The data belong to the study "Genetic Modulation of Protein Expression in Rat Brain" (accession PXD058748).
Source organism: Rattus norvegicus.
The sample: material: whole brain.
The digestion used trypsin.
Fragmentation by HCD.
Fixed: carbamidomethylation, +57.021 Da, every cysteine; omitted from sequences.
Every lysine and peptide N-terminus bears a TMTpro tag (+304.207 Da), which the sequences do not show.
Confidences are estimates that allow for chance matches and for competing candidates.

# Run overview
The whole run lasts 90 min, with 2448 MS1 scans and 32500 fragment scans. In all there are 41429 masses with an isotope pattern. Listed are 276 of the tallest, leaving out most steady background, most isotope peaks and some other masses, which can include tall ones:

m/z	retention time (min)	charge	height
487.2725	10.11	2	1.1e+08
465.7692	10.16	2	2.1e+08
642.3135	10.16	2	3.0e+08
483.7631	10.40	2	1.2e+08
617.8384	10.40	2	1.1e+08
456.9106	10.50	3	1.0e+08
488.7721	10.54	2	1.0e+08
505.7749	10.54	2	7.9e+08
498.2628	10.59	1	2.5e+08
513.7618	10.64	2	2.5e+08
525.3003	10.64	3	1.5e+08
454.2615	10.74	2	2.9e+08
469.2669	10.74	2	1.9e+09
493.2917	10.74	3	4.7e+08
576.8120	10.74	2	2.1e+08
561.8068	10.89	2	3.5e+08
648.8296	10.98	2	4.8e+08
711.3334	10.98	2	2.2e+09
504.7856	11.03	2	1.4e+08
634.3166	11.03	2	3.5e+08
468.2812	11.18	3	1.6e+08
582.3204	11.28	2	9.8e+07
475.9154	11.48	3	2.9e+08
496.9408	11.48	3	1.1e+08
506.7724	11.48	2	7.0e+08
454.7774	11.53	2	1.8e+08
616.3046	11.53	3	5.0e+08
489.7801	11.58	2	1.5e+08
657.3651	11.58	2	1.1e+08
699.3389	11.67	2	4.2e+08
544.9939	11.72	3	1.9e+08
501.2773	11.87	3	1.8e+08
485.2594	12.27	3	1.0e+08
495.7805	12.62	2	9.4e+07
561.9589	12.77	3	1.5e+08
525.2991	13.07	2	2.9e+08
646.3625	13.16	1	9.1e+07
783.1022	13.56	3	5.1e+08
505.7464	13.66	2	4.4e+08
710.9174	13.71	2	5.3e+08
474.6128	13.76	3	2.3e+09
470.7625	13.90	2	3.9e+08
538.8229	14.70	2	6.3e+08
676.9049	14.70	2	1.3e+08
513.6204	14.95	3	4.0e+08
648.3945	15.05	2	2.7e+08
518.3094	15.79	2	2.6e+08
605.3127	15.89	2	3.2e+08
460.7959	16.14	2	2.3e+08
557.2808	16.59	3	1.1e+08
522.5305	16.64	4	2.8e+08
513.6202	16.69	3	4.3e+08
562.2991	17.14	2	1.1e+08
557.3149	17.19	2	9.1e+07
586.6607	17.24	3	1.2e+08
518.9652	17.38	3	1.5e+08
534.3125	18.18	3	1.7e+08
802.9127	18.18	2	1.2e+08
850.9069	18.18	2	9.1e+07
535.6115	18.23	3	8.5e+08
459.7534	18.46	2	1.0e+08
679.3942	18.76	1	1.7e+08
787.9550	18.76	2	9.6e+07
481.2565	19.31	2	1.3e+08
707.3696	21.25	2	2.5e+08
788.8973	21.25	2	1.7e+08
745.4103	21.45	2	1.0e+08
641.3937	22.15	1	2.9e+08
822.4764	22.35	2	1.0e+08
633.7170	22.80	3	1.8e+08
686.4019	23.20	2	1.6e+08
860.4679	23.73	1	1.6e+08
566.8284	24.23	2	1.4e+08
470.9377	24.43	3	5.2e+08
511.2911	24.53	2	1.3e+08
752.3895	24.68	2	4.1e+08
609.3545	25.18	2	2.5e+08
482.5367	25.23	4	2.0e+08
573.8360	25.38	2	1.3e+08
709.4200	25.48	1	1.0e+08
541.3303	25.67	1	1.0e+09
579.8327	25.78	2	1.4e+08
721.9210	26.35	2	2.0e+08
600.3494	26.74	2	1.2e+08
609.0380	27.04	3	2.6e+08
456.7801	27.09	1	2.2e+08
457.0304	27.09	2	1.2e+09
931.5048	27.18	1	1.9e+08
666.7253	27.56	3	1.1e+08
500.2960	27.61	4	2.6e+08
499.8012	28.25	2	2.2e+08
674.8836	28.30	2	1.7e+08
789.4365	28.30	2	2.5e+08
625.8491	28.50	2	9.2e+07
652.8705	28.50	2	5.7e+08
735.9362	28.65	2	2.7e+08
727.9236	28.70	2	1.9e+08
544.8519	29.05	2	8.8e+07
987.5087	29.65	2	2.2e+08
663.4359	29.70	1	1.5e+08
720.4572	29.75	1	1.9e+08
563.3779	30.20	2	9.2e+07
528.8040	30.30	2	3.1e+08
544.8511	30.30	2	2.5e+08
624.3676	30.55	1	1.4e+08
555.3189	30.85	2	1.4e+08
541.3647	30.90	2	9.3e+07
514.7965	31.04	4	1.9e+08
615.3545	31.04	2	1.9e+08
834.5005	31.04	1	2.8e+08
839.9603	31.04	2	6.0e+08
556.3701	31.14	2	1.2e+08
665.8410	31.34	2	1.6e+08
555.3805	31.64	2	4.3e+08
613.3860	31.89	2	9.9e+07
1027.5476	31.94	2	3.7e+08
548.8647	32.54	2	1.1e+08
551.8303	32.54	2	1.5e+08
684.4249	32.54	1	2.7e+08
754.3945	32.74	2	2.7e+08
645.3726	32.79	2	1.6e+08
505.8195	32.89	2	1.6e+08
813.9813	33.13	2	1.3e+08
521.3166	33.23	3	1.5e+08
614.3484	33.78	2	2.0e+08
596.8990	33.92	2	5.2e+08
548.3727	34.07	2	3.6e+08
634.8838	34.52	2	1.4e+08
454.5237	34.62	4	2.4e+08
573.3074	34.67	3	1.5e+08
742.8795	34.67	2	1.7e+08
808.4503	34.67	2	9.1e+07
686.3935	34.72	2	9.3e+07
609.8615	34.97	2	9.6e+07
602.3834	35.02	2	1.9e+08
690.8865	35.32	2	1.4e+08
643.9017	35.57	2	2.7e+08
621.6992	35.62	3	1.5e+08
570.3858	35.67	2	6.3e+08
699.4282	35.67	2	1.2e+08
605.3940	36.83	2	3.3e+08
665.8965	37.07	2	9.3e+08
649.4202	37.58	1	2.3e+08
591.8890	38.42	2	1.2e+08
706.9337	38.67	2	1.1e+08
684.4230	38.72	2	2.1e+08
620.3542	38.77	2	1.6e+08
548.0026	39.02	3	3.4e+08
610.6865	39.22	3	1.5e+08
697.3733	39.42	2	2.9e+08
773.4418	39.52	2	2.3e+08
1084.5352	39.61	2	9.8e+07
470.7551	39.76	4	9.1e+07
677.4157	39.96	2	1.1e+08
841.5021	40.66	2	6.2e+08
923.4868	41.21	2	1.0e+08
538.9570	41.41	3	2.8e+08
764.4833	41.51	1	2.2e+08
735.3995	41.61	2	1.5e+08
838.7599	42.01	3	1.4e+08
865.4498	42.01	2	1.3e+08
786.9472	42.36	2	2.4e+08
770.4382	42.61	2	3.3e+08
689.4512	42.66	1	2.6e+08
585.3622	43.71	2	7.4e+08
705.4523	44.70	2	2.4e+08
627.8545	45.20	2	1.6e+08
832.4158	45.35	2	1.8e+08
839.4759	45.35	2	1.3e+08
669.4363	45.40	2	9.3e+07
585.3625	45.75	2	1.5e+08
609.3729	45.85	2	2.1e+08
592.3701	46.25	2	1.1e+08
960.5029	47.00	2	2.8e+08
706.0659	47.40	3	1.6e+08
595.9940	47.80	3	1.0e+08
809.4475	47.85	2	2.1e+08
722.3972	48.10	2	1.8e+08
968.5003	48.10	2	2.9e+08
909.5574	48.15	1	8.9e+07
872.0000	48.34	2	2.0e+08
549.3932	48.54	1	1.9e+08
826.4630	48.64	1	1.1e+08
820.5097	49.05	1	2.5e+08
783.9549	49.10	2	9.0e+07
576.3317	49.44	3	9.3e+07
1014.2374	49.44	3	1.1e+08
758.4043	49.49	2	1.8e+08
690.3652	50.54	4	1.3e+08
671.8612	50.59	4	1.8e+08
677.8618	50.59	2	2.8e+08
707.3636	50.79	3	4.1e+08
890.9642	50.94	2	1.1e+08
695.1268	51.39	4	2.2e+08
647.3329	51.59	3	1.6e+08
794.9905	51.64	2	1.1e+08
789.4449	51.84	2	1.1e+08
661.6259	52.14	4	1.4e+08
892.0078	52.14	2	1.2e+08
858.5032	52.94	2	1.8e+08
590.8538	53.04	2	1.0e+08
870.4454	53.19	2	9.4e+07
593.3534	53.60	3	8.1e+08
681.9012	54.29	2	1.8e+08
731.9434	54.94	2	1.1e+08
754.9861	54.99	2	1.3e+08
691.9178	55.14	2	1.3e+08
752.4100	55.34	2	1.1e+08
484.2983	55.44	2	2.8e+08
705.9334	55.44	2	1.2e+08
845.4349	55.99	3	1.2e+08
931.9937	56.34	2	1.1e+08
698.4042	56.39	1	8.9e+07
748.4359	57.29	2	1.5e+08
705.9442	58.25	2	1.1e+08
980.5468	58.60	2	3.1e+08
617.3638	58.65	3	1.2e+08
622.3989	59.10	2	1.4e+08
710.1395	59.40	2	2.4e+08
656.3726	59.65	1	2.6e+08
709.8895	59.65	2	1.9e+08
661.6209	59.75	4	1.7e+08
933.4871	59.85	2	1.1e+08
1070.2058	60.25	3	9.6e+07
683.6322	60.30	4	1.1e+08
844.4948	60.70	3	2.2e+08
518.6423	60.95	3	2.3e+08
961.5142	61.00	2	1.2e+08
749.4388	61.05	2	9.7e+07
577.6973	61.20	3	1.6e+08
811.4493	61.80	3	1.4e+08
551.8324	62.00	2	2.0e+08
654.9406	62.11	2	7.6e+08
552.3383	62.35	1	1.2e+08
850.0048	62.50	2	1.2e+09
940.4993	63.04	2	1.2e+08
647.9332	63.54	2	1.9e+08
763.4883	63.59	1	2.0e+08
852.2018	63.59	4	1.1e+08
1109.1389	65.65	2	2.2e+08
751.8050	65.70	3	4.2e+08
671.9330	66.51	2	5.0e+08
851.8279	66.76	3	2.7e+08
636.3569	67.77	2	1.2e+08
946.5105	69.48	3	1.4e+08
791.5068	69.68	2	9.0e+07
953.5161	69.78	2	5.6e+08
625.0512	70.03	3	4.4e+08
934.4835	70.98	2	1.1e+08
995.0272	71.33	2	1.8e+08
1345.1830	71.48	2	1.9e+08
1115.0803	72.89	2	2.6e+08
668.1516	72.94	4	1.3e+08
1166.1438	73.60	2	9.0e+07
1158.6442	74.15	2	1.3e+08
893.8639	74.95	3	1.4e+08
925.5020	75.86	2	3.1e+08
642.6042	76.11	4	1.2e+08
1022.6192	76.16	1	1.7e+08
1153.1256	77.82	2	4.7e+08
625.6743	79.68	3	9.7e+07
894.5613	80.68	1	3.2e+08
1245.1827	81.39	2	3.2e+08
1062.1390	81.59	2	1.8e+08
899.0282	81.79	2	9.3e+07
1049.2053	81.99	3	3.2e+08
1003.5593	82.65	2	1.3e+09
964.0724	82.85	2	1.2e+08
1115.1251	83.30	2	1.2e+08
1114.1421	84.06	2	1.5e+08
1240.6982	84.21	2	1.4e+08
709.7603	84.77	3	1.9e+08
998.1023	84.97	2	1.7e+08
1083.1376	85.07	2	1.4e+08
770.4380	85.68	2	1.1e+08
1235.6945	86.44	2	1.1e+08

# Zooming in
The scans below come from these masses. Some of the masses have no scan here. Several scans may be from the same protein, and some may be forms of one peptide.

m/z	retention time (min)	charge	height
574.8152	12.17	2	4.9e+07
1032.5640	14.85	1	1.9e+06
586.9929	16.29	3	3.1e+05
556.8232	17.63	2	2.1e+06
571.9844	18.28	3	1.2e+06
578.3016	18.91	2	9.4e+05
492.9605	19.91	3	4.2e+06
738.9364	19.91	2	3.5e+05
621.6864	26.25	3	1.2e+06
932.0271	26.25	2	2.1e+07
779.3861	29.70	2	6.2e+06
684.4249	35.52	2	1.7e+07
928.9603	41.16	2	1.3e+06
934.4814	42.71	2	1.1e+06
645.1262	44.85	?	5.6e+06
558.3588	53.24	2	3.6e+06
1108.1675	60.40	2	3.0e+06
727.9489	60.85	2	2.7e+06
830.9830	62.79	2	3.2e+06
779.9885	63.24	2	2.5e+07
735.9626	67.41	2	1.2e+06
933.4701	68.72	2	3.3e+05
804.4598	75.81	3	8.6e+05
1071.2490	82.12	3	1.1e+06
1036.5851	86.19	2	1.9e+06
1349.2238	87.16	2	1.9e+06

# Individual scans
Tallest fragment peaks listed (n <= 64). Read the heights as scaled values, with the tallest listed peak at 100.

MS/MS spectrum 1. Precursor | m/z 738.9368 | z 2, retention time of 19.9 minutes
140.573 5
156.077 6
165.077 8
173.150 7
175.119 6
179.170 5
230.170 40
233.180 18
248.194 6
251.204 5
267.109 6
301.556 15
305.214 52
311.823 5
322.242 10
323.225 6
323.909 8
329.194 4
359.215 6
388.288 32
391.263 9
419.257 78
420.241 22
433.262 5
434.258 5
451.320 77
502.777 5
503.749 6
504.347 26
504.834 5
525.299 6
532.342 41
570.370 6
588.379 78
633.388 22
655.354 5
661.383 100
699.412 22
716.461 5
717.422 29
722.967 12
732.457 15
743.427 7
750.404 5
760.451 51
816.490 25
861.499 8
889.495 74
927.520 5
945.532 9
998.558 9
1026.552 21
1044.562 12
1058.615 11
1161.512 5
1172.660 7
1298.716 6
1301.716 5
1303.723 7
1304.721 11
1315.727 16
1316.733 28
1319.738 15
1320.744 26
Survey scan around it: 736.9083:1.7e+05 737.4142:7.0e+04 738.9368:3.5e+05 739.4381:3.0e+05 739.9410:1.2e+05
Interpretation: NLEVEHK - confident, 99%
Source protein: Coiled coil domain containing 88A (Ccdc88a, A0ABK0LW68)
Peak assignments: 267.11 is int. EH | 305.21 is cleaved tag | 391.26 is a1 | 419.26 is b1 | 451.32 is y1 | 504.35 is a2 | 532.34 is b2 | 570.37 is y2-H2O | 588.38 is y2 | 633.39 is a3 | 661.38 is b3 | 699.41 is y3-H2O | 717.42 is y3 | 732.46 is a4 | 743.43 is b4-NH3 | 760.45 is b4 | 816.49 is y4 | 861.50 is a5 | 889.50 is b5 | 927.52 is y5-H2O | 945.53 is y5 | 998.56 is a6 | 1026.55 is b6 | 1058.62 is y6

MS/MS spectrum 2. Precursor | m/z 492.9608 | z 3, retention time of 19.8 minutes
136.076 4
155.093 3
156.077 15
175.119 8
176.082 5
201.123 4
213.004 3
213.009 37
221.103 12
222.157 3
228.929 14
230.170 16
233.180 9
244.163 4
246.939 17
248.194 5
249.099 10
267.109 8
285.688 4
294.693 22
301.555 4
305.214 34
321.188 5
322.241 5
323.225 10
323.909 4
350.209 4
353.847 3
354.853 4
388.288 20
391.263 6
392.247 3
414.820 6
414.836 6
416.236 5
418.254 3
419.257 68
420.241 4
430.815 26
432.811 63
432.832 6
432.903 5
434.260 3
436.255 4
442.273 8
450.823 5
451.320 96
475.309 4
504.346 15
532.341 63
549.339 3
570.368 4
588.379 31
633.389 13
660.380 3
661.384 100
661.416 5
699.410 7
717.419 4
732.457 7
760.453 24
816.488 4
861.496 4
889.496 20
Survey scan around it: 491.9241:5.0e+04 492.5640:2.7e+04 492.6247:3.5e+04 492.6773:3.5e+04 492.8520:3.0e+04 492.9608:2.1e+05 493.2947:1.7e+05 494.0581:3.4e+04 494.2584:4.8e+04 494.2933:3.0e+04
The same neutral mass as scan 1, at another charge and at about the same time. Recurring here: scan 1's b2, b3, b4, b5, y1, y2, y3 and y4.
Interpretation: NLEVEHK - confident, 99%
Source protein: Coiled coil domain containing 88A (Ccdc88a, A0ABK0LW68)
Peak assignments: 249.10 is int. EH-H2O | 267.11 is int. EH | 294.69 is y2++ | 305.21 is cleaved tag | 350.21 is y3-H2O++ | 391.26 is a1 | 419.26 is b1 | 451.32 is y1 | 504.35 is a2 | 532.34 is b2 | 570.37 is y2-H2O | 588.38 is y2 | 633.39 is a3 | 661.38 is b3 | 699.41 is y3-H2O | 717.42 is y3 | 732.46 is a4 | 760.45 is b4 | 816.49 is y4 | 861.50 is a5 | 889.50 is b5

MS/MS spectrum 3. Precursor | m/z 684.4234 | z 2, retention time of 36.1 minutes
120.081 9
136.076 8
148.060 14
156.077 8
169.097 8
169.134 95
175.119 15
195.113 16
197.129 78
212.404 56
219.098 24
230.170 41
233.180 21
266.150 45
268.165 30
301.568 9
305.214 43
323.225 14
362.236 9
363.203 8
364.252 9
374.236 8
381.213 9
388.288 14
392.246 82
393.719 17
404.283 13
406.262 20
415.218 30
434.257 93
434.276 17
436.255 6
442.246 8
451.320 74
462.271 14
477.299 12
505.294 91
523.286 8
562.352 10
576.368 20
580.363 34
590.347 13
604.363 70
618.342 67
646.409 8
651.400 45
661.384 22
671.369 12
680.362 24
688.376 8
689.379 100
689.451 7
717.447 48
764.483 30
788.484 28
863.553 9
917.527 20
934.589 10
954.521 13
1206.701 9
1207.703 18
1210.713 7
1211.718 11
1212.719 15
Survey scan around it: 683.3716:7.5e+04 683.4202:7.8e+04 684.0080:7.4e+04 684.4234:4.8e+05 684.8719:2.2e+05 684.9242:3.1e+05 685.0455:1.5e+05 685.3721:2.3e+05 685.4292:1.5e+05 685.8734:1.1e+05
Interpretation: EAVLAEK - confident, 99%
Source protein: Pre-rRNA-processing protein TSR1 homolog (Tsr1, D3ZEM8)
Peak assignments: 305.21 is cleaved tag | 374.24 is y4-NH3++ | 406.26 is a1 | 434.26 is b1 | 451.32 is y1 | 477.30 is a2 | 505.29 is b2 | 562.35 is y2-H2O | 576.37 is a3 | 580.36 is y2 | 604.36 is b3 | 651.40 is y3 | 689.45 is a4 | 717.45 is b4 | 764.48 is y4 | 788.48 is b5 | 863.55 is y5 | 917.53 is b6 | 934.59 is y6

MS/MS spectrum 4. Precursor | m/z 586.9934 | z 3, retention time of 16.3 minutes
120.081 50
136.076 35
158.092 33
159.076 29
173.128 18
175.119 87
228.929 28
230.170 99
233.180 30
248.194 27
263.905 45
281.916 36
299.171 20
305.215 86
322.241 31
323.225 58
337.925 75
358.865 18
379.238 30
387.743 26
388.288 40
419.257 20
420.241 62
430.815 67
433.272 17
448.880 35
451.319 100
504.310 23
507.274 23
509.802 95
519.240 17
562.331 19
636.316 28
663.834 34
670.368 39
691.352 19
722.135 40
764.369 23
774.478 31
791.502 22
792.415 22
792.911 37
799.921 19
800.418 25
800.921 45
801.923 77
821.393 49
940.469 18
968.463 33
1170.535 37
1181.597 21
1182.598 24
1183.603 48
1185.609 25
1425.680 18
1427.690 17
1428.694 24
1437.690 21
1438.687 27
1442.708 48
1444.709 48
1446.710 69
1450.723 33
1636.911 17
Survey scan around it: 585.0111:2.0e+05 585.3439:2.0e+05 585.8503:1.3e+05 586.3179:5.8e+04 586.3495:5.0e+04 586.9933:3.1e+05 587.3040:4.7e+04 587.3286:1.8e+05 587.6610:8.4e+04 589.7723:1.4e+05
Interpretation: DSEQGFPSRK - confident, 99%
Source protein: Protein piccolo (Pclo, Q9JKS6)
Peak assignments: 120.08 is immonium F | 305.22 is cleaved tag | 387.74 is y4-NH3++ | 420.24 is b1 | 451.32 is y1 | 507.27 is b2 | 562.33 is y7++ | 636.32 is b3 | 670.37 is y9++ | 764.37 is b4 | 774.48 is y4-NH3 | 791.50 is y4 | 821.39 is b5 | 940.47 is a6 | 968.46 is b6

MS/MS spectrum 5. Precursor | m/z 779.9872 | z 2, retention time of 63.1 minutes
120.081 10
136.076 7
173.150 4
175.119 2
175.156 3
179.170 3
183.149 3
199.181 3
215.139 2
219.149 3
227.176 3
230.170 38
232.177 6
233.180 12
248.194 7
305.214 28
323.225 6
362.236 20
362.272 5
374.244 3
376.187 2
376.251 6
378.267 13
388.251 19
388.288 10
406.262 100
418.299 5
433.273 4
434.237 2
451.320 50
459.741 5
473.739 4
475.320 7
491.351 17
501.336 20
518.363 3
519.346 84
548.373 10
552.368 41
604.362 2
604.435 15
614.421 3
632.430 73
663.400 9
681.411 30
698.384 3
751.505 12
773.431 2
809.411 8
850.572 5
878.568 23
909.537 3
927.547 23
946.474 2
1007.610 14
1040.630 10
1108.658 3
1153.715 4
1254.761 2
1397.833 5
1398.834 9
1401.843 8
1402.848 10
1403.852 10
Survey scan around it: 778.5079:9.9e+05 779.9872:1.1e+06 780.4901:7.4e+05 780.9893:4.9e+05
Interpretation: TIIFVETK - confident, 99%
Source protein: RNA helicase (Ddx17, A6HSS3)
Peak assignments: 120.08 is immonium F | 199.18 is int. II-CO | 227.18 is int. II | 305.21 is cleaved tag | 374.24 is int. IIF | 376.19 is int. FVE | 378.27 is a1 | 406.26 is b1 | 451.32 is y1 | 491.35 is a2 | 501.34 is b2-H2O | 519.35 is b2 | 552.37 is y2 | 604.44 is a3 | 614.42 is b3-H2O | 632.43 is b3 | 663.40 is y3-H2O | 681.41 is y3 | 850.57 is a5 | 878.57 is b5 | 909.54 is y5-H2O | 927.55 is y5 | 1007.61 is b6 | 1040.63 is y6 | 1108.66 is b7 | 1153.72 is y7

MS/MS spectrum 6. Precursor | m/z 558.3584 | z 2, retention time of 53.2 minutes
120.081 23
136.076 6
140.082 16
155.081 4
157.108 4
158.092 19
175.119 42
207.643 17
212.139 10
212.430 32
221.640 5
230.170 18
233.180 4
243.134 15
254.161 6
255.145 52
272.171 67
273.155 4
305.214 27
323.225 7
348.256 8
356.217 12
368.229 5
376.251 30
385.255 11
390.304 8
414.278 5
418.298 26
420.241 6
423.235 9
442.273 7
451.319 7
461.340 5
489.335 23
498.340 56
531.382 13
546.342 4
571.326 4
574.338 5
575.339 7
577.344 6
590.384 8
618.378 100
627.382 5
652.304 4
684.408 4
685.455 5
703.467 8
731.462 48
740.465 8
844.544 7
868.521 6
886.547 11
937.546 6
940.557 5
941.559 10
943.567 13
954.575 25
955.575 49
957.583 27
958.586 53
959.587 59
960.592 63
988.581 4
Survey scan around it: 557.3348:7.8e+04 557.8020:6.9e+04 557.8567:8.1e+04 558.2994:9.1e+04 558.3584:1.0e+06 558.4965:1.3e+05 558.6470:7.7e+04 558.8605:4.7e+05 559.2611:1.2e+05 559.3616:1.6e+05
Interpretation: ALEIIPR - probable, 90%
Source protein: T-complex protein 1 subunit eta (Cct7, A0A8I6AR12)
Peak assignments: 157.11 is y1-H2O | 158.09 is y1-NH3 | 175.12 is y1 | 243.13 is int. LE | 254.16 is y2-H2O | 255.15 is y2-NH3 | 272.17 is y2 | 305.21 is cleaved tag | 348.26 is a1 | 356.22 is int. LEI | 368.23 is y3-NH3 | 376.25 is b1 | 385.26 is y3 | 461.34 is a2 | 489.34 is b2 | 498.34 is y4 | 590.38 is a3 | 618.38 is b3 | 627.38 is y5 | 703.47 is a4 | 731.46 is b4 | 740.47 is y6 | 844.54 is b5

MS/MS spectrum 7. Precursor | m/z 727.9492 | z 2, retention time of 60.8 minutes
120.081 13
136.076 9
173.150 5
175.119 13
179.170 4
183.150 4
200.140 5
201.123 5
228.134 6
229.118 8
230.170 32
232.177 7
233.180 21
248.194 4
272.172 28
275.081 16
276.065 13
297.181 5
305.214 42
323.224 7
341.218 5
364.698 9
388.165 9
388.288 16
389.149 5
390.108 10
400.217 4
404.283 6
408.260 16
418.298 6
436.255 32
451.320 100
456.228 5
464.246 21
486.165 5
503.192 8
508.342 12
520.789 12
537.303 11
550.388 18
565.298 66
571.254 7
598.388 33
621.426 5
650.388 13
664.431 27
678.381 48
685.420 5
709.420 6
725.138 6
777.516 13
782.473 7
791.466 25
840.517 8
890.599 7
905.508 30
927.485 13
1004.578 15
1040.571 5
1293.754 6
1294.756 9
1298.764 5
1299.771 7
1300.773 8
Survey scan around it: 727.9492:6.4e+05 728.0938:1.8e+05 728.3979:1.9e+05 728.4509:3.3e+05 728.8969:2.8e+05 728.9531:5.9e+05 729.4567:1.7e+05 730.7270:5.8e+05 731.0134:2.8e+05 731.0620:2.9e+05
Interpretation: MEILNVK - confident, 99%
Source protein: Protein IMPACT (Impact, Q5GFD9)
Peak assignments: 200.14 is int. LN-CO | 228.13 is int. LN | 305.21 is cleaved tag | 341.22 is int. ILN | 408.26 is a1 | 436.26 is b1 | 451.32 is y1 | 537.30 is a2 | 550.39 is y2 | 565.30 is b2 | 650.39 is a3 | 664.43 is y3 | 678.38 is b3 | 777.52 is y4 | 791.47 is b4 | 890.60 is y5 | 905.51 is b5 | 1004.58 is b6

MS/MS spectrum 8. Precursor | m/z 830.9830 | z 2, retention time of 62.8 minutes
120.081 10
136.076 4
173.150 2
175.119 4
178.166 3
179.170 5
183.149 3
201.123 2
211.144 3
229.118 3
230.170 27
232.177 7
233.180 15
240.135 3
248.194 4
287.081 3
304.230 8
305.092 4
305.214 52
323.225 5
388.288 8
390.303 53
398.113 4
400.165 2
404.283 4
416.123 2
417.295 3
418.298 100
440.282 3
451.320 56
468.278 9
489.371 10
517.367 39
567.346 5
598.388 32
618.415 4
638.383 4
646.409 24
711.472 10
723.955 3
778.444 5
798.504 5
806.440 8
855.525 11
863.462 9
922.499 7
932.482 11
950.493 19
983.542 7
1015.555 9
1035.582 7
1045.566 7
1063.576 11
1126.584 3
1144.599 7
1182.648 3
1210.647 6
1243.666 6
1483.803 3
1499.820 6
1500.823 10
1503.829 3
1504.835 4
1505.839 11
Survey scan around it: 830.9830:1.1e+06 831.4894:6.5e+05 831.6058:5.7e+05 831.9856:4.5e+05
Interpretation: LVECGSLFK - confident, 99%
Source protein: Plexin-B2 (Plxnb2, A6K7K6)
Peak assignments: 120.08 is immonium F | 201.12 is int. SL | 229.12 is int. VE | 287.08 is int. CGS-H2O | 305.09 is int. CGS | 305.21 is cleaved tag | 390.30 is a1 | 418.30 is b1 | 451.32 is y1 | 489.37 is a2 | 517.37 is b2 | 598.39 is y2 | 618.42 is a3 | 646.41 is b3 | 711.47 is y3 | 778.44 is a4 | 798.50 is y4 | 806.44 is b4 | 855.53 is y5 | 863.46 is b5 | 922.50 is a6 | 932.48 is b6-H2O | 950.49 is b6 | 1015.56 is y6 | 1035.58 is a7 | 1045.57 is b7-H2O | 1063.58 is b7 | 1126.58 is y7-H2O | 1144.60 is y7 | 1182.65 is a8 | 1210.65 is b8 | 1243.67 is y8

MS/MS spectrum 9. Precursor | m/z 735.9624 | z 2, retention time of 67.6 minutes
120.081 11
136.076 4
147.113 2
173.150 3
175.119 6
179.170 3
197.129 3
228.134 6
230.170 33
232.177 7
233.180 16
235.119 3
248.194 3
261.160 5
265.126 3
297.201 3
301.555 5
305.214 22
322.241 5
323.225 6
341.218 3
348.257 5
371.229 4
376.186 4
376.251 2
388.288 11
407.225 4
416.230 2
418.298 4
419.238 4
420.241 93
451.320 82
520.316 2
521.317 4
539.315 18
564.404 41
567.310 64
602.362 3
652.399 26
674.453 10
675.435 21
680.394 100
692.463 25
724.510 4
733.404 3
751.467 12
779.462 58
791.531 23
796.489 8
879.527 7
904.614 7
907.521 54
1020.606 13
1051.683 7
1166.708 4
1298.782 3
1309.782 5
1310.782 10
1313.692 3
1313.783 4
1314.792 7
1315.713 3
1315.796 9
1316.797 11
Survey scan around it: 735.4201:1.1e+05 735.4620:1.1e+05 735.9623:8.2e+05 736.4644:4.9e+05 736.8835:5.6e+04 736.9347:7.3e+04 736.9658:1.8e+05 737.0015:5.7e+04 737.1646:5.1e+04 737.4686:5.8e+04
Interpretation: DFLVQIK - confident, 99%
Source protein: Exportin-1 (Xpo1, Q80U96)
Peak assignments: 120.08 is immonium F | 228.13 is int. VQ | 261.16 is int. FL | 305.21 is cleaved tag | 341.22 is int. LVQ | 420.24 is b1 | 451.32 is y1 | 539.32 is a2 | 564.40 is y2 | 567.31 is b2 | 652.40 is a3 | 674.45 is y3-H2O | 675.44 is y3-NH3 | 680.39 is b3 | 692.46 is y3 | 751.47 is a4 | 779.46 is b4 | 791.53 is y4 | 879.53 is a5 | 904.61 is y5 | 907.52 is b5 | 1020.61 is b6 | 1051.68 is y6

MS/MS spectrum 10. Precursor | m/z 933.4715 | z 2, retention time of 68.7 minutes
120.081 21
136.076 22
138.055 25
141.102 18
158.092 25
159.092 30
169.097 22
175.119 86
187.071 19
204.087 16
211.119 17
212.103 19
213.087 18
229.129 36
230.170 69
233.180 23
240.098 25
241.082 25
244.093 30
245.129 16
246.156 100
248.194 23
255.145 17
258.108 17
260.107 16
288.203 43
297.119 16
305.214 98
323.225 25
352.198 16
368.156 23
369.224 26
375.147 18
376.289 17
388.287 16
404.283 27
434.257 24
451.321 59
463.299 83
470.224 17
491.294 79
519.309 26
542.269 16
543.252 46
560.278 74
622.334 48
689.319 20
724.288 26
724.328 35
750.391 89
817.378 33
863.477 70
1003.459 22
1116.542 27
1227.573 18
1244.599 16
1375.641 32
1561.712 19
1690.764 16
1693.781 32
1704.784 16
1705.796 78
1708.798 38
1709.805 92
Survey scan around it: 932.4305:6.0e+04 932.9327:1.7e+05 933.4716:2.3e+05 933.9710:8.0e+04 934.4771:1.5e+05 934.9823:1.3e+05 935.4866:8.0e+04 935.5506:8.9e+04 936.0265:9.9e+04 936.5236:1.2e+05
Interpretation: WMQLWQEQGEAR - confident, 99%
Source protein: NT-3 growth factor receptor (Ntrk3, Q03351)
Peak assignments: 158.09 is y1-NH3 | 159.09 is immonium W | 175.12 is y1 | 187.07 is int. GE | 229.13 is y2-NH3 | 240.10 is int. QE-H2O | 246.16 is y2 | 258.11 is int. QE | 260.11 is int. MQ | 305.21 is cleaved tag | 463.30 is a1 | 491.29 is b1 | 542.27 is y5-H2O | 543.25 is y5-NH3 | 560.28 is y5 | 622.33 is b2 | 689.32 is y6 | 750.39 is b3 | 817.38 is y7 | 863.48 is b4 | 1003.46 is y8 | 1116.54 is y9 | 1227.57 is y10-NH3 | 1244.60 is y10 | 1375.64 is y11

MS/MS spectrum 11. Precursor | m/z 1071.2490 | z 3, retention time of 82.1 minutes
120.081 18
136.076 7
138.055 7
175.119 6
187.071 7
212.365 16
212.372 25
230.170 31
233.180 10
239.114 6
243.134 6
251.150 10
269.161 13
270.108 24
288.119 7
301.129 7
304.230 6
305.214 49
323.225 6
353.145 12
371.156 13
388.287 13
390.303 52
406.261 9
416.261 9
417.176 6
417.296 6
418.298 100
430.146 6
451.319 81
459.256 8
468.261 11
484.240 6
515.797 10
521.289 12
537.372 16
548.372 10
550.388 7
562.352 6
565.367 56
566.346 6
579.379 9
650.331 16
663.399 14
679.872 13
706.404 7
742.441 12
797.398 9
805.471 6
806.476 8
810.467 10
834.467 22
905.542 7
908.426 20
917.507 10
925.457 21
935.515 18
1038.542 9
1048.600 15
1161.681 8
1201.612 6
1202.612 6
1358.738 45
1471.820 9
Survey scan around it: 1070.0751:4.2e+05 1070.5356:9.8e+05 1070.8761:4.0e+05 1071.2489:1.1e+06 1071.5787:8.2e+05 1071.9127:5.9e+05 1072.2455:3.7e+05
Interpretation: IFPGDTILETGEVIPPM(ox)RDFPDK - probable, 90%
Source protein: NADH dehydrogenase [ubiquinone] 1 beta subcomplex subunit 6 (Ndufb6, A6IIR1)
Peak assignments: 120.08 is immonium F | 187.07 is int. GE | 243.13 is int. LE | 270.11 is int. PGD | 288.12 is int. ETG | 305.21 is cleaved tag | 371.16 is int. PGDT | 390.30 is a1 | 417.18 is int. FPGD | 418.30 is b1 | 451.32 is y1 | 484.24 is int. PGDTI | 537.37 is a2 | 565.37 is b2 | 566.35 is y2 | 663.40 is y3 | 806.48 is a5 | 810.47 is y4 | 834.47 is b5 | 917.51 is b6-H2O | 935.52 is b6 | 1048.60 is b7 | 1161.68 is b8 | 1358.74 is y9-CH4SO | 1471.82 is y10-CH4SO

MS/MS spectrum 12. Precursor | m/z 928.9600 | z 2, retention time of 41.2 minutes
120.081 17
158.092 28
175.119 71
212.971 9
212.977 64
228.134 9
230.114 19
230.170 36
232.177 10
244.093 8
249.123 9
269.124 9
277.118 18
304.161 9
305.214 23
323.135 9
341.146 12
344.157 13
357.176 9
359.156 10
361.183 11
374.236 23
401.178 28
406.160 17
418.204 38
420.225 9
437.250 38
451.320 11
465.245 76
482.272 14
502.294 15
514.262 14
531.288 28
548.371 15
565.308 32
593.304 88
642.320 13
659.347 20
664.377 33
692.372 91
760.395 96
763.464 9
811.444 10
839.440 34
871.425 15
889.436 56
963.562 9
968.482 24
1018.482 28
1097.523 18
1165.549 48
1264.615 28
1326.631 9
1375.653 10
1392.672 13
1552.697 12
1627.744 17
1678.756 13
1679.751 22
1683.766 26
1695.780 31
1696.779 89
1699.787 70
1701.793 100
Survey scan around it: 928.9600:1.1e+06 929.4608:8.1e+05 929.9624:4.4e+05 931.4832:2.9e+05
Interpretation: CQVFEETQIGGER - confident, 99%
Source protein: T-complex protein 1 subunit eta (Cct7, A0A8I6AR12)
Peak assignments: 120.08 is immonium F | 158.09 is y1-NH3 | 175.12 is y1 | 228.13 is int. QV | 230.11 is int. TQ | 244.09 is int. GGE | 249.12 is int. FE-CO | 277.12 is int. FE | 304.16 is y2 | 305.21 is cleaved tag | 341.15 is int. ETQ-H2O | 344.16 is y3-NH3 | 357.18 is int. IGGE | 359.16 is int. ETQ | 361.18 is y3 | 401.18 is y4-NH3 | 406.16 is int. FEE | 418.20 is y4 | 437.25 is a1 | 465.25 is b1 | 514.26 is y5-NH3 | 531.29 is y5 | 565.31 is a2 | 593.30 is b2 | 642.32 is y6-NH3 | 659.35 is y6 | 664.38 is a3 | 692.37 is b3 | 760.40 is y7 | 811.44 is a4 | 839.44 is b4 | 871.43 is y8-H2O | 889.44 is y8 | 968.48 is b5 | 1018.48 is y9 | 1097.52 is b6 | 1165.55 is y10 | 1264.62 is y11 | 1326.63 is b8 | 1375.65 is y12-NH3 | 1392.67 is y12

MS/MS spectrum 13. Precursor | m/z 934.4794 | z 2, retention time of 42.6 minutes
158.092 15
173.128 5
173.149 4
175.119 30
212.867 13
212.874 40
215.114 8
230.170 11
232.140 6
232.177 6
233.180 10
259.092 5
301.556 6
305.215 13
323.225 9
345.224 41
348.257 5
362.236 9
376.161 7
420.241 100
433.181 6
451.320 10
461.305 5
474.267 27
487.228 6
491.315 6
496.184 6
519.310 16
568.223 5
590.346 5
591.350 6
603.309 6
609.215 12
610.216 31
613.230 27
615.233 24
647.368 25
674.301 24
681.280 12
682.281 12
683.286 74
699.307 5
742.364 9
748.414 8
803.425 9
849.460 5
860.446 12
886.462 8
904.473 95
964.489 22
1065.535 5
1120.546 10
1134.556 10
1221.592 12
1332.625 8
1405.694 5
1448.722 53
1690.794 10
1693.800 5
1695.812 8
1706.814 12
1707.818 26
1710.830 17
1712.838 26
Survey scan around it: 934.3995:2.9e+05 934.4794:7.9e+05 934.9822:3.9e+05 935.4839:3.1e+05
Interpretation: DVQTTDTSIEELGR - confident, 99%
Source protein: Stomatin-like protein 2, mitochondrial (Stoml2, Q4FZT0)
Peak assignments: 158.09 is y1-NH3 | 175.12 is y1 | 215.11 is y2-NH3 | 232.14 is y2 | 259.09 is int. EE | 305.22 is cleaved tag | 345.22 is y3 | 420.24 is b1 | 474.27 is y4 | 491.32 is a2 | 519.31 is b2 | 603.31 is y5 | 647.37 is b3 | 748.41 is b4 | 803.43 is y7 | 849.46 is b5 | 886.46 is y8-H2O | 904.47 is y8 | 964.49 is b6 | 1065.54 is b7 | 1120.55 is y10 | 1134.56 is b8-H2O | 1221.59 is y11 | 1332.63 is y12-NH3 | 1448.72 is y13

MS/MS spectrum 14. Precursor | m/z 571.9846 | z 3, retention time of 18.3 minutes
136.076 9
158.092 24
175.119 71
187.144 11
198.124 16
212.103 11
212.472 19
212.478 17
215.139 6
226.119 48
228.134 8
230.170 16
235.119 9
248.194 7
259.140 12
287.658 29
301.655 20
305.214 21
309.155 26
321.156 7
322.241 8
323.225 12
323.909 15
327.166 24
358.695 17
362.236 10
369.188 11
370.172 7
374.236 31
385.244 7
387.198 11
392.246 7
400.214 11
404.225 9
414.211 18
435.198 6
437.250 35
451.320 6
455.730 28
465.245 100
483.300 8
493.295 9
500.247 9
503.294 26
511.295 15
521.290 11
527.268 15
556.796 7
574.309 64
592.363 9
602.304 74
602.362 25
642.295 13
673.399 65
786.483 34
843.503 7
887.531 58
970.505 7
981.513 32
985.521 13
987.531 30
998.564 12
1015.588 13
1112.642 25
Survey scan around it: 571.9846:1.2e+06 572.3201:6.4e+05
Interpretation: CHPQTIAVVQTR - confident, 99%
Source protein: Glycine cleavage system P protein (Gldc, A0A8I6AWV3)
Peak assignments: 158.09 is y1-NH3 | 175.12 is y1 | 187.14 is int. TI-CO | 198.12 is int. PQ-CO | 215.14 is int. TI | 226.12 is int. PQ | 228.13 is int. VQ | 235.12 is int. HP | 259.14 is y2-NH3 | 301.66 is b2++ | 305.21 is cleaved tag | 309.16 is int. PQT-H2O | 327.17 is int. PQT | 385.24 is int. TIAV | 387.20 is y3-NH3 | 404.23 is y3 | 414.21 is b4++ | 437.25 is a1 | 455.73 is b5-H2O++ | 465.25 is b1 | 503.29 is y4 | 556.80 is b7++ | 574.31 is a2 | 602.30 is b2 | 602.36 is y5 | 673.40 is y6 | 786.48 is y7 | 887.53 is y8 | 998.56 is y9-NH3 | 1015.59 is y9 | 1112.64 is y10

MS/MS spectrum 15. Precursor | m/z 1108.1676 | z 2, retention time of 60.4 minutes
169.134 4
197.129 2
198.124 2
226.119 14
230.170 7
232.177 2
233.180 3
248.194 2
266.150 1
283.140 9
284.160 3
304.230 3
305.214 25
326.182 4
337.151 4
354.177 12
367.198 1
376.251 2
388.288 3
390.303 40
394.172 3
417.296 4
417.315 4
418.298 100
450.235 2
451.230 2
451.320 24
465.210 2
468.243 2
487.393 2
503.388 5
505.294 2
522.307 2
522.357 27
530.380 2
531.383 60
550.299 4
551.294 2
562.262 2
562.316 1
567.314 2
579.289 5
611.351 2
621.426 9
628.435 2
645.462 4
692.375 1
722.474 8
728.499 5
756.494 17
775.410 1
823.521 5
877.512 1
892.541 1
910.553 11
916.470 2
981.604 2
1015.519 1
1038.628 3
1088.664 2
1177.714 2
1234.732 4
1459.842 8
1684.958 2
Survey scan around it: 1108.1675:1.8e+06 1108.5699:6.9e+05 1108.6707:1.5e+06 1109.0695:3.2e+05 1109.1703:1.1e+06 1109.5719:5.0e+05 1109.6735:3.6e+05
Interpretation: ILPQPQGAPVSTTVAK - confident, 99%
Source protein: RIMS-binding protein 2 (Rimbp2, Q9JIR1)
Peak assignments: 169.13 is int. PV-CO | 197.13 is int. PV | 198.12 is int. PQ-CO | 226.12 is int. PQ | 266.15 is int. PVS-H2O | 283.14 is int. PQG | 284.16 is int. PVS | 305.21 is cleaved tag | 354.18 is int. QPQ | 390.30 is a1 | 418.30 is b1 | 451.23 is int. PQPQ | 451.32 is y1 | 503.39 is a2 | 522.36 is y2 | 531.38 is b2 | 550.30 is int. PQGAPV | 579.29 is int. PQPQGA | 621.43 is y3 | 628.44 is b3 | 722.47 is y4 | 728.50 is a4 | 756.49 is b4 | 823.52 is y5 | 892.54 is y6-H2O | 910.55 is y6 | 981.60 is b6 | 1038.63 is b7 | 1088.66 is y8-H2O | 1177.71 is y9 | 1234.73 is y10 | 1459.84 is y12 | 1684.96 is y14

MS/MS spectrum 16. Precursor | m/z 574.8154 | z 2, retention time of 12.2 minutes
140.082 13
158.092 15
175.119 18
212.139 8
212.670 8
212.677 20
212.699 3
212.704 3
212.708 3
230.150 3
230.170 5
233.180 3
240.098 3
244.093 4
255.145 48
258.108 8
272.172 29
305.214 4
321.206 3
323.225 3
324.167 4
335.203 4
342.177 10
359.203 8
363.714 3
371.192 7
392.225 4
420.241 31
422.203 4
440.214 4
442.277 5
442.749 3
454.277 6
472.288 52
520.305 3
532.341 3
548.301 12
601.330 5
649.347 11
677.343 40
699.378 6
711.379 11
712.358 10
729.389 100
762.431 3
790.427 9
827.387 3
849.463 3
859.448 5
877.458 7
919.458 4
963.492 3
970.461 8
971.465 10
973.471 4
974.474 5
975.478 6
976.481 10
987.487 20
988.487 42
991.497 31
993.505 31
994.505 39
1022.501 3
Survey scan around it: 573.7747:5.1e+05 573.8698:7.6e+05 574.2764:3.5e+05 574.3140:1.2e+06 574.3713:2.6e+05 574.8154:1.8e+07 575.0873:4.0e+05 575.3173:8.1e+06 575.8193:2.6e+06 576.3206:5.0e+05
Interpretation: DQELSPR - confident, 99%
Source protein: NADH dehydrogenase [ubiquinone] 1 beta subcomplex subunit 6 (Ndufb6, A6IIR1)
Peak assignments: 158.09 is y1-NH3 | 175.12 is y1 | 240.10 is int. QE-H2O | 255.15 is y2-NH3 | 258.11 is int. QE | 272.17 is y2 | 305.21 is cleaved tag | 342.18 is y3-NH3 | 359.20 is y3 | 371.19 is int. QEL | 420.24 is b1 | 454.28 is y4-H2O | 472.29 is y4 | 520.31 is a2 | 548.30 is b2 | 601.33 is y5 | 649.35 is a3 | 677.34 is b3 | 711.38 is y6-H2O | 712.36 is y6-NH3 | 729.39 is y6 | 762.43 is a4 | 790.43 is b4 | 849.46 is a5 | 859.45 is b5-H2O | 877.46 is b5

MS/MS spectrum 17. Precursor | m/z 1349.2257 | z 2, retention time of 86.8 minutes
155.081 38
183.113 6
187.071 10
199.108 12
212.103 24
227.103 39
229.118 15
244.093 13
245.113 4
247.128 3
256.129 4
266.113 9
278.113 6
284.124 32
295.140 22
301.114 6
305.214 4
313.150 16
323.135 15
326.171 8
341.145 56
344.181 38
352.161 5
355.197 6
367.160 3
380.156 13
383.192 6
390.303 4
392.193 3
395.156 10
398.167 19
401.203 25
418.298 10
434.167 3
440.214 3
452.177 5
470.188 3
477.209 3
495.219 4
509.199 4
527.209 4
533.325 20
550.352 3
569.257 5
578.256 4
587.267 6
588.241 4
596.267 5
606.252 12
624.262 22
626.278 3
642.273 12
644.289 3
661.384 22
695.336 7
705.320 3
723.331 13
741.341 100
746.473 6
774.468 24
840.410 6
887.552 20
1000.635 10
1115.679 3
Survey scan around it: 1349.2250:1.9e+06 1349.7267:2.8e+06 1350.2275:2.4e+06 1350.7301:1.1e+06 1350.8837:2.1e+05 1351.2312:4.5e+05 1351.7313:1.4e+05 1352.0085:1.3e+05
Interpretation: LDQILLNGNNITMLVPGGEGPEV - confident, 99%
Source protein: U6 snRNA-associated Sm-like protein LSm5 (Lsm5, A6JDZ7)
Peak assignments: 155.08 is int. PG | 187.07 is int. GE | 199.11 is int. PE-CO | 212.10 is int. PGG | 227.10 is int. PE | 229.12 is y2-H2O | 244.09 is int. DQ | 247.13 is y2 | 266.11 is int. EGP-H2O | 284.12 is int. EGP | 301.11 is int. GGEG | 305.21 is cleaved tag | 326.17 is y3-H2O | 341.15 is int. PGGE | 344.18 is y3 | 383.19 is y4-H2O | 390.30 is a1 | 398.17 is int. PGGEG | 401.20 is y4 | 418.30 is b1 | 495.22 is int. PGGEGP | 533.33 is b2 | 569.26 is y6-H2O | 587.27 is y6 | 626.28 is y7-H2O | 644.29 is y7 | 661.38 is b3 | 723.33 is y8-H2O | 741.34 is y8 | 746.47 is a4 | 774.47 is b4 | 840.41 is y9 | 887.55 is b5 | 1000.64 is b6

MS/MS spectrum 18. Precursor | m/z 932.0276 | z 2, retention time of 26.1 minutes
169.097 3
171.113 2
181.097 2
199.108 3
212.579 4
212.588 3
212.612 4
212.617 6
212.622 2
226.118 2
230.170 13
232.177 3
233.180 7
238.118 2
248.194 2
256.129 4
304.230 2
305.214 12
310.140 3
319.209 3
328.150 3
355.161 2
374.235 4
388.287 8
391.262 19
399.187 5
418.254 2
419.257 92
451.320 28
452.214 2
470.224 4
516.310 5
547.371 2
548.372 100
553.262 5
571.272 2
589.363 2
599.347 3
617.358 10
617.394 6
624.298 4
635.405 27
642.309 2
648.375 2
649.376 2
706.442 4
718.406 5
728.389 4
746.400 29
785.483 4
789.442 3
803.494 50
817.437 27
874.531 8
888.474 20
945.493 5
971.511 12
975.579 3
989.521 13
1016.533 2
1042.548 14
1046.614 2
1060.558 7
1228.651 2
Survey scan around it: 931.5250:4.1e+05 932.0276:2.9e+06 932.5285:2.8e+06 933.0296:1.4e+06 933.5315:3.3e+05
Interpretation: NPTEAATAPASPK - confident, 99%
Source protein: Neural cell adhesion molecule 1 (Ncam1, A0A8I6ACD2)
Peak assignments: 169.10 is int. AP | 171.11 is int. PT-CO | 181.10 is int. PT-H2O | 199.11 is int. PT | 238.12 is int. PAS-H2O | 256.13 is int. PAS | 305.21 is cleaved tag | 310.14 is int. PTE-H2O | 328.15 is int. PTE | 391.26 is a1 | 399.19 is int. PTEA | 419.26 is b1 | 451.32 is y1 | 470.22 is int. PTEAA | 516.31 is b2 | 548.37 is y2 | 571.27 is int. PTEAAT | 589.36 is a3 | 599.35 is b3-H2O | 617.36 is b3 | 617.39 is y3-H2O | 635.41 is y3 | 706.44 is y4 | 718.41 is a4 | 728.39 is b4-H2O | 746.40 is b4 | 785.48 is y5-H2O | 789.44 is a5 | 803.49 is y5 | 817.44 is b5 | 874.53 is y6 | 888.47 is b6 | 971.51 is b7-H2O | 975.58 is y7 | 989.52 is b7 | 1042.55 is b8-H2O | 1046.61 is y8 | 1060.56 is b8 | 1228.65 is b10

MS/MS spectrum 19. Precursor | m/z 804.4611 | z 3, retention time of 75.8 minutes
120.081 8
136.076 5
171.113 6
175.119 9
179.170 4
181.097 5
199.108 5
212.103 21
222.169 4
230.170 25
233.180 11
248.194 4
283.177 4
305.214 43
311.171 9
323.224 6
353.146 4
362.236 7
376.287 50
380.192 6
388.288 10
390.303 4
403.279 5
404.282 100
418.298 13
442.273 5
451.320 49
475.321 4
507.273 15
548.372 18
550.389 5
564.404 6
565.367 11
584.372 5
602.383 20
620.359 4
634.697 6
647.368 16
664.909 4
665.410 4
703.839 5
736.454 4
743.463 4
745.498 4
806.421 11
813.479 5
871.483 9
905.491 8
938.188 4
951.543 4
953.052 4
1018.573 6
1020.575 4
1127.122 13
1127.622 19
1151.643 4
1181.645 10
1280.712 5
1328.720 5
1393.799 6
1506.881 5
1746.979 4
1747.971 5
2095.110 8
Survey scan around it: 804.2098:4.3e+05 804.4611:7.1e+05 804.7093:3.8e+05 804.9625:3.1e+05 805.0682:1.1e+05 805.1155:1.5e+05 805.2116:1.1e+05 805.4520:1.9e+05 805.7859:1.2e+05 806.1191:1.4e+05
Interpretation: SDIGEVILVGGMTRMPK - confident, 99%
Source protein: Stress-70 protein, mitochondrial (Hspa9, P48721)
Peak assignments: 305.21 is cleaved tag | 451.32 is y1 | 507.27 is b2 | 548.37 is y2 | 620.36 is b3 | 806.42 is b5 | 905.49 is b6 | 953.05 is y15++ | 1018.57 is b7 | 1181.65 is y8 | 1280.71 is y9 | 1393.80 is y10 | 1506.88 is y11

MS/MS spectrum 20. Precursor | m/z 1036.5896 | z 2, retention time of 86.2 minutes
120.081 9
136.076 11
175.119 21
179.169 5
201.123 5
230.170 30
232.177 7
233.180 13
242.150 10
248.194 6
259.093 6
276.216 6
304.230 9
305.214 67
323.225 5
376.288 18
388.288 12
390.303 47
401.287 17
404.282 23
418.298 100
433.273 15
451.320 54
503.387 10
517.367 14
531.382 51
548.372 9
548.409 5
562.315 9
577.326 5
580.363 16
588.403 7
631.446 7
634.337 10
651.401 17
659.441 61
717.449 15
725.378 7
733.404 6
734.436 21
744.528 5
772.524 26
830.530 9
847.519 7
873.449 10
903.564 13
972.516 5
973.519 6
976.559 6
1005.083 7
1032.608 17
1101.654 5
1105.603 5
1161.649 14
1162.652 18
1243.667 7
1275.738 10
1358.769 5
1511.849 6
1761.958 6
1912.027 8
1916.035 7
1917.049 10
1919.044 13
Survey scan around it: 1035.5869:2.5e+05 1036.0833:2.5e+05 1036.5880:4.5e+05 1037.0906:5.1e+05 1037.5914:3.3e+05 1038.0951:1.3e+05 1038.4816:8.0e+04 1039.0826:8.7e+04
Interpretation: LIQLMEEIM(ox)AEK - confident, 99%
Source protein: RNA helicase (Ddx17, A6HSS3)
Peak assignments: 242.15 is int. IQ | 259.09 is int. EE | 305.21 is cleaved tag | 390.30 is a1 | 418.30 is b1 | 451.32 is y1 | 503.39 is a2 | 531.38 is b2 | 580.36 is y2 | 631.45 is a3 | 651.40 is y3 | 659.44 is b3 | 734.44 is y4-CH4SO | 744.53 is a4 | 772.52 is b4 | 847.52 is y5-CH4SO | 903.56 is b5 | 976.56 is y6-CH4SO | 1032.61 is b6 | 1105.60 is y7-CH4SO | 1161.65 is b7 | 1162.65 is b7 13C

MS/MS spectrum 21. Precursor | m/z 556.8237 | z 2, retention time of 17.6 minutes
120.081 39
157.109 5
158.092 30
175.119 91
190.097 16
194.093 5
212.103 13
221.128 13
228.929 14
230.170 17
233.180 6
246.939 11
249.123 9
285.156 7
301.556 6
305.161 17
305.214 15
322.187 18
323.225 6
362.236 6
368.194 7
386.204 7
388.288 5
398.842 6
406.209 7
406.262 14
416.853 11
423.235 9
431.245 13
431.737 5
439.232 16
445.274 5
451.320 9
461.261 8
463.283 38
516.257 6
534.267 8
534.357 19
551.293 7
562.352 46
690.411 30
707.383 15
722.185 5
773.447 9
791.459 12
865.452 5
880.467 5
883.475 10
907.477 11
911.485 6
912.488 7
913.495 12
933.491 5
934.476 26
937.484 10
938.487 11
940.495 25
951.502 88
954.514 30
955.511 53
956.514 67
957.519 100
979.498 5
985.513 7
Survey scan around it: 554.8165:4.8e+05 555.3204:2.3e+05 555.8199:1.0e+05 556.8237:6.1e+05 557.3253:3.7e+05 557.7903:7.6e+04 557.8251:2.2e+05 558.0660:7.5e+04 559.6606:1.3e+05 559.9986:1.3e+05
Interpretation: TGVQTFR - confident, 99%
Source protein: Coatomer subunit alpha (Copa, G3V6T1)
Peak assignments: 120.08 is immonium F | 157.11 is y1-H2O | 158.09 is y1-NH3 | 175.12 is y1 | 285.16 is int. GVQ | 305.16 is y2-NH3 | 305.21 is cleaved tag | 322.19 is y2 | 386.20 is int. GVQT | 406.21 is y3-NH3 | 406.26 is b1 | 423.24 is y3 | 445.27 is b2-H2O | 463.28 is b2 | 534.27 is y4-NH3 | 534.36 is a3 | 551.29 is y4 | 562.35 is b3 | 690.41 is b4 | 707.38 is y6 | 773.45 is b5-H2O | 791.46 is b5

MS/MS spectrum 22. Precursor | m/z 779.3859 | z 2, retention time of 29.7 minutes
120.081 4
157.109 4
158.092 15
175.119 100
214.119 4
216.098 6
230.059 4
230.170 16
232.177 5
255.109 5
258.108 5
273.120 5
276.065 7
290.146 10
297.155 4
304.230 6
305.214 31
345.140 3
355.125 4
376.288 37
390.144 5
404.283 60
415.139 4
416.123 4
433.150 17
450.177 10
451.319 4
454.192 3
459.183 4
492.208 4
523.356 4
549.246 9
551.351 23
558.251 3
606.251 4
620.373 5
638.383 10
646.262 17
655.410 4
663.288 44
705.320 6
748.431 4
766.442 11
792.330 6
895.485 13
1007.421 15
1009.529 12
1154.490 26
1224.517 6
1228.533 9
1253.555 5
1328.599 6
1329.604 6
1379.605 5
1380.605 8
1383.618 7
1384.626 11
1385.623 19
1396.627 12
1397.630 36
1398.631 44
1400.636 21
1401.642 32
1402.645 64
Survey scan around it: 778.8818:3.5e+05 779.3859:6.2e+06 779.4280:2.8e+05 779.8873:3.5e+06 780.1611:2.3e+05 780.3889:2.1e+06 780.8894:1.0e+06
Interpretation: VFSQENVCDR - confident, 99%
Source protein: CRACD like (Cracdl, A0A8I6AQQ3)
Peak assignments: 120.08 is immonium F | 157.11 is y1-H2O | 158.09 is y1-NH3 | 175.12 is y1 | 214.12 is int. NV | 216.10 is int. SQ | 258.11 is int. QE | 273.12 is y2-NH3 | 276.07 is int. CD | 290.15 is y2 | 305.21 is cleaved tag | 345.14 is int. SQE | 376.29 is a1 | 404.28 is b1 | 433.15 is y3-NH3 | 450.18 is y3 | 459.18 is int. SQEN | 492.21 is int. FSQE | 523.36 is a2 | 549.25 is y4 | 551.35 is b2 | 620.37 is b3-H2O | 638.38 is b3 | 646.26 is y5-NH3 | 663.29 is y5 | 748.43 is b4-H2O | 766.44 is b4 | 792.33 is y6 | 895.49 is b5 | 1007.42 is y8 | 1009.53 is b6 | 1154.49 is y9

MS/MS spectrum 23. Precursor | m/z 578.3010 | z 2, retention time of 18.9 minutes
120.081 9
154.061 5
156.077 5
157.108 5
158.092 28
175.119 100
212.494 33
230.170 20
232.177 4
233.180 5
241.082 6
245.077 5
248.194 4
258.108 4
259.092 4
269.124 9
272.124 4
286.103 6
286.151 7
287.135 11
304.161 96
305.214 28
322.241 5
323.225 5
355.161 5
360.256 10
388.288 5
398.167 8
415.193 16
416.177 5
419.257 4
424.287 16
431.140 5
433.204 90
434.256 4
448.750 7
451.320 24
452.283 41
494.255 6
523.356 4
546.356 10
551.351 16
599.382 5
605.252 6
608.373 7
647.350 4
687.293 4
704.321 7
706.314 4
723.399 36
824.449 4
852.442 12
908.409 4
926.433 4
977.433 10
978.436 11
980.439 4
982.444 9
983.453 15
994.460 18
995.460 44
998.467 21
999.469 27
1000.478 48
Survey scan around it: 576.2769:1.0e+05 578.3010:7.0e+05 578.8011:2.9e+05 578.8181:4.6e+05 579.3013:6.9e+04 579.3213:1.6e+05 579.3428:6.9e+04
Interpretation: FVGDEER - confident, 99%
Source protein: RCG25289 (Epm2aip1, A6I3J2)
Peak assignments: 120.08 is immonium F | 157.11 is y1-H2O | 158.09 is y1-NH3 | 175.12 is y1 | 241.08 is int. EE-H2O | 245.08 is int. DE | 259.09 is int. EE | 272.12 is int. VGD | 286.15 is y2-H2O | 287.14 is y2-NH3 | 304.16 is y2 | 305.21 is cleaved tag | 415.19 is y3-H2O | 416.18 is y3-NH3 | 424.29 is a1 | 431.14 is int. GDEE | 433.20 is y3 | 452.28 is b1 | 523.36 is a2 | 551.35 is b2 | 605.25 is y5 | 608.37 is b3 | 687.29 is y6-NH3 | 704.32 is y6 | 723.40 is b4 | 824.45 is a5 | 852.44 is b5

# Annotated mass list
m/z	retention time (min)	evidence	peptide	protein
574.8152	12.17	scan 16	DQELSPR	Ndufb6
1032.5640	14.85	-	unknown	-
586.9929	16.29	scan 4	DSEQGFPSRK	Pclo
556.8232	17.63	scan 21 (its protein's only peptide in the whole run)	TGVQTFR	Copa (rests on one peptide)
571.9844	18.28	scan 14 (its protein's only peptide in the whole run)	CHPQTIAVVQTR	Gldc (rests on one peptide)
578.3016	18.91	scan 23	FVGDEER	Epm2aip1
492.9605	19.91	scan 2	NLEVEHK	Ccdc88a
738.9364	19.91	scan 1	NLEVEHK	Ccdc88a
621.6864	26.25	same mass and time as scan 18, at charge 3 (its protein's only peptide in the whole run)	NPTEAATAPASPK	Ncam1 (rests on one peptide)
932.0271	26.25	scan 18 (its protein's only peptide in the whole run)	NPTEAATAPASPK	Ncam1 (rests on one peptide)
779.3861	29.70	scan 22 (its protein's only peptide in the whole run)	VFSQENVCDR	Cracdl (rests on one peptide)
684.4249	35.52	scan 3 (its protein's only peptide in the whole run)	EAVLAEK	Tsr1 (rests on one peptide)
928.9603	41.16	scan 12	CQVFEETQIGGER	Cct7
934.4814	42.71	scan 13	DVQTTDTSIEELGR	Stoml2
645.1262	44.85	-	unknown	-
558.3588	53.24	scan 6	ALEIIPR	Cct7
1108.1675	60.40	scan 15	ILPQPQGAPVSTTVAK	Rimbp2
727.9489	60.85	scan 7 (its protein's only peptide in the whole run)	MEILNVK	Impact (rests on one peptide)
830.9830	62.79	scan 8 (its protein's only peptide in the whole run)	LVECGSLFK	Plxnb2 (rests on one peptide)
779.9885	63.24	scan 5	TIIFVETK	Ddx17
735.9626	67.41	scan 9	DFLVQIK	Xpo1
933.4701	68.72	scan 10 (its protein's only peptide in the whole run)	WMQLWQEQGEAR	Ntrk3 (rests on one peptide)
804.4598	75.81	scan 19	SDIGEVILVGGMTRMPK	Hspa9
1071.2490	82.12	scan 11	IFPGDTILETGEVIPPM(ox)RDFPDK	Ndufb6
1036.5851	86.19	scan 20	LIQLMEEIM(ox)AEK	Ddx17
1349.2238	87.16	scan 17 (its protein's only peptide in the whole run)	LDQILLNGNNITMLVPGGEGPEV	Lsm5 (rests on one peptide)

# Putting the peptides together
- Scans 5 and 20: 2 peptides of RNA helicase (Ddx17, A6HSS3). These scans cover residues 327-338 and 342-349 of its 652 residues.
- Scans 6 and 12: 2 peptides of T-complex protein 1 subunit eta (Cct7, A0A8I6AR12). These scans cover residues 345-357 and 441-447 of its 544 residues.
- Scans 11 and 16: 2 peptides of NADH dehydrogenase [ubiquinone] 1 beta subcomplex subunit 6 (Ndufb6, A6IIR1). These scans cover residues 25-31 and 104-126 of its 128 residues.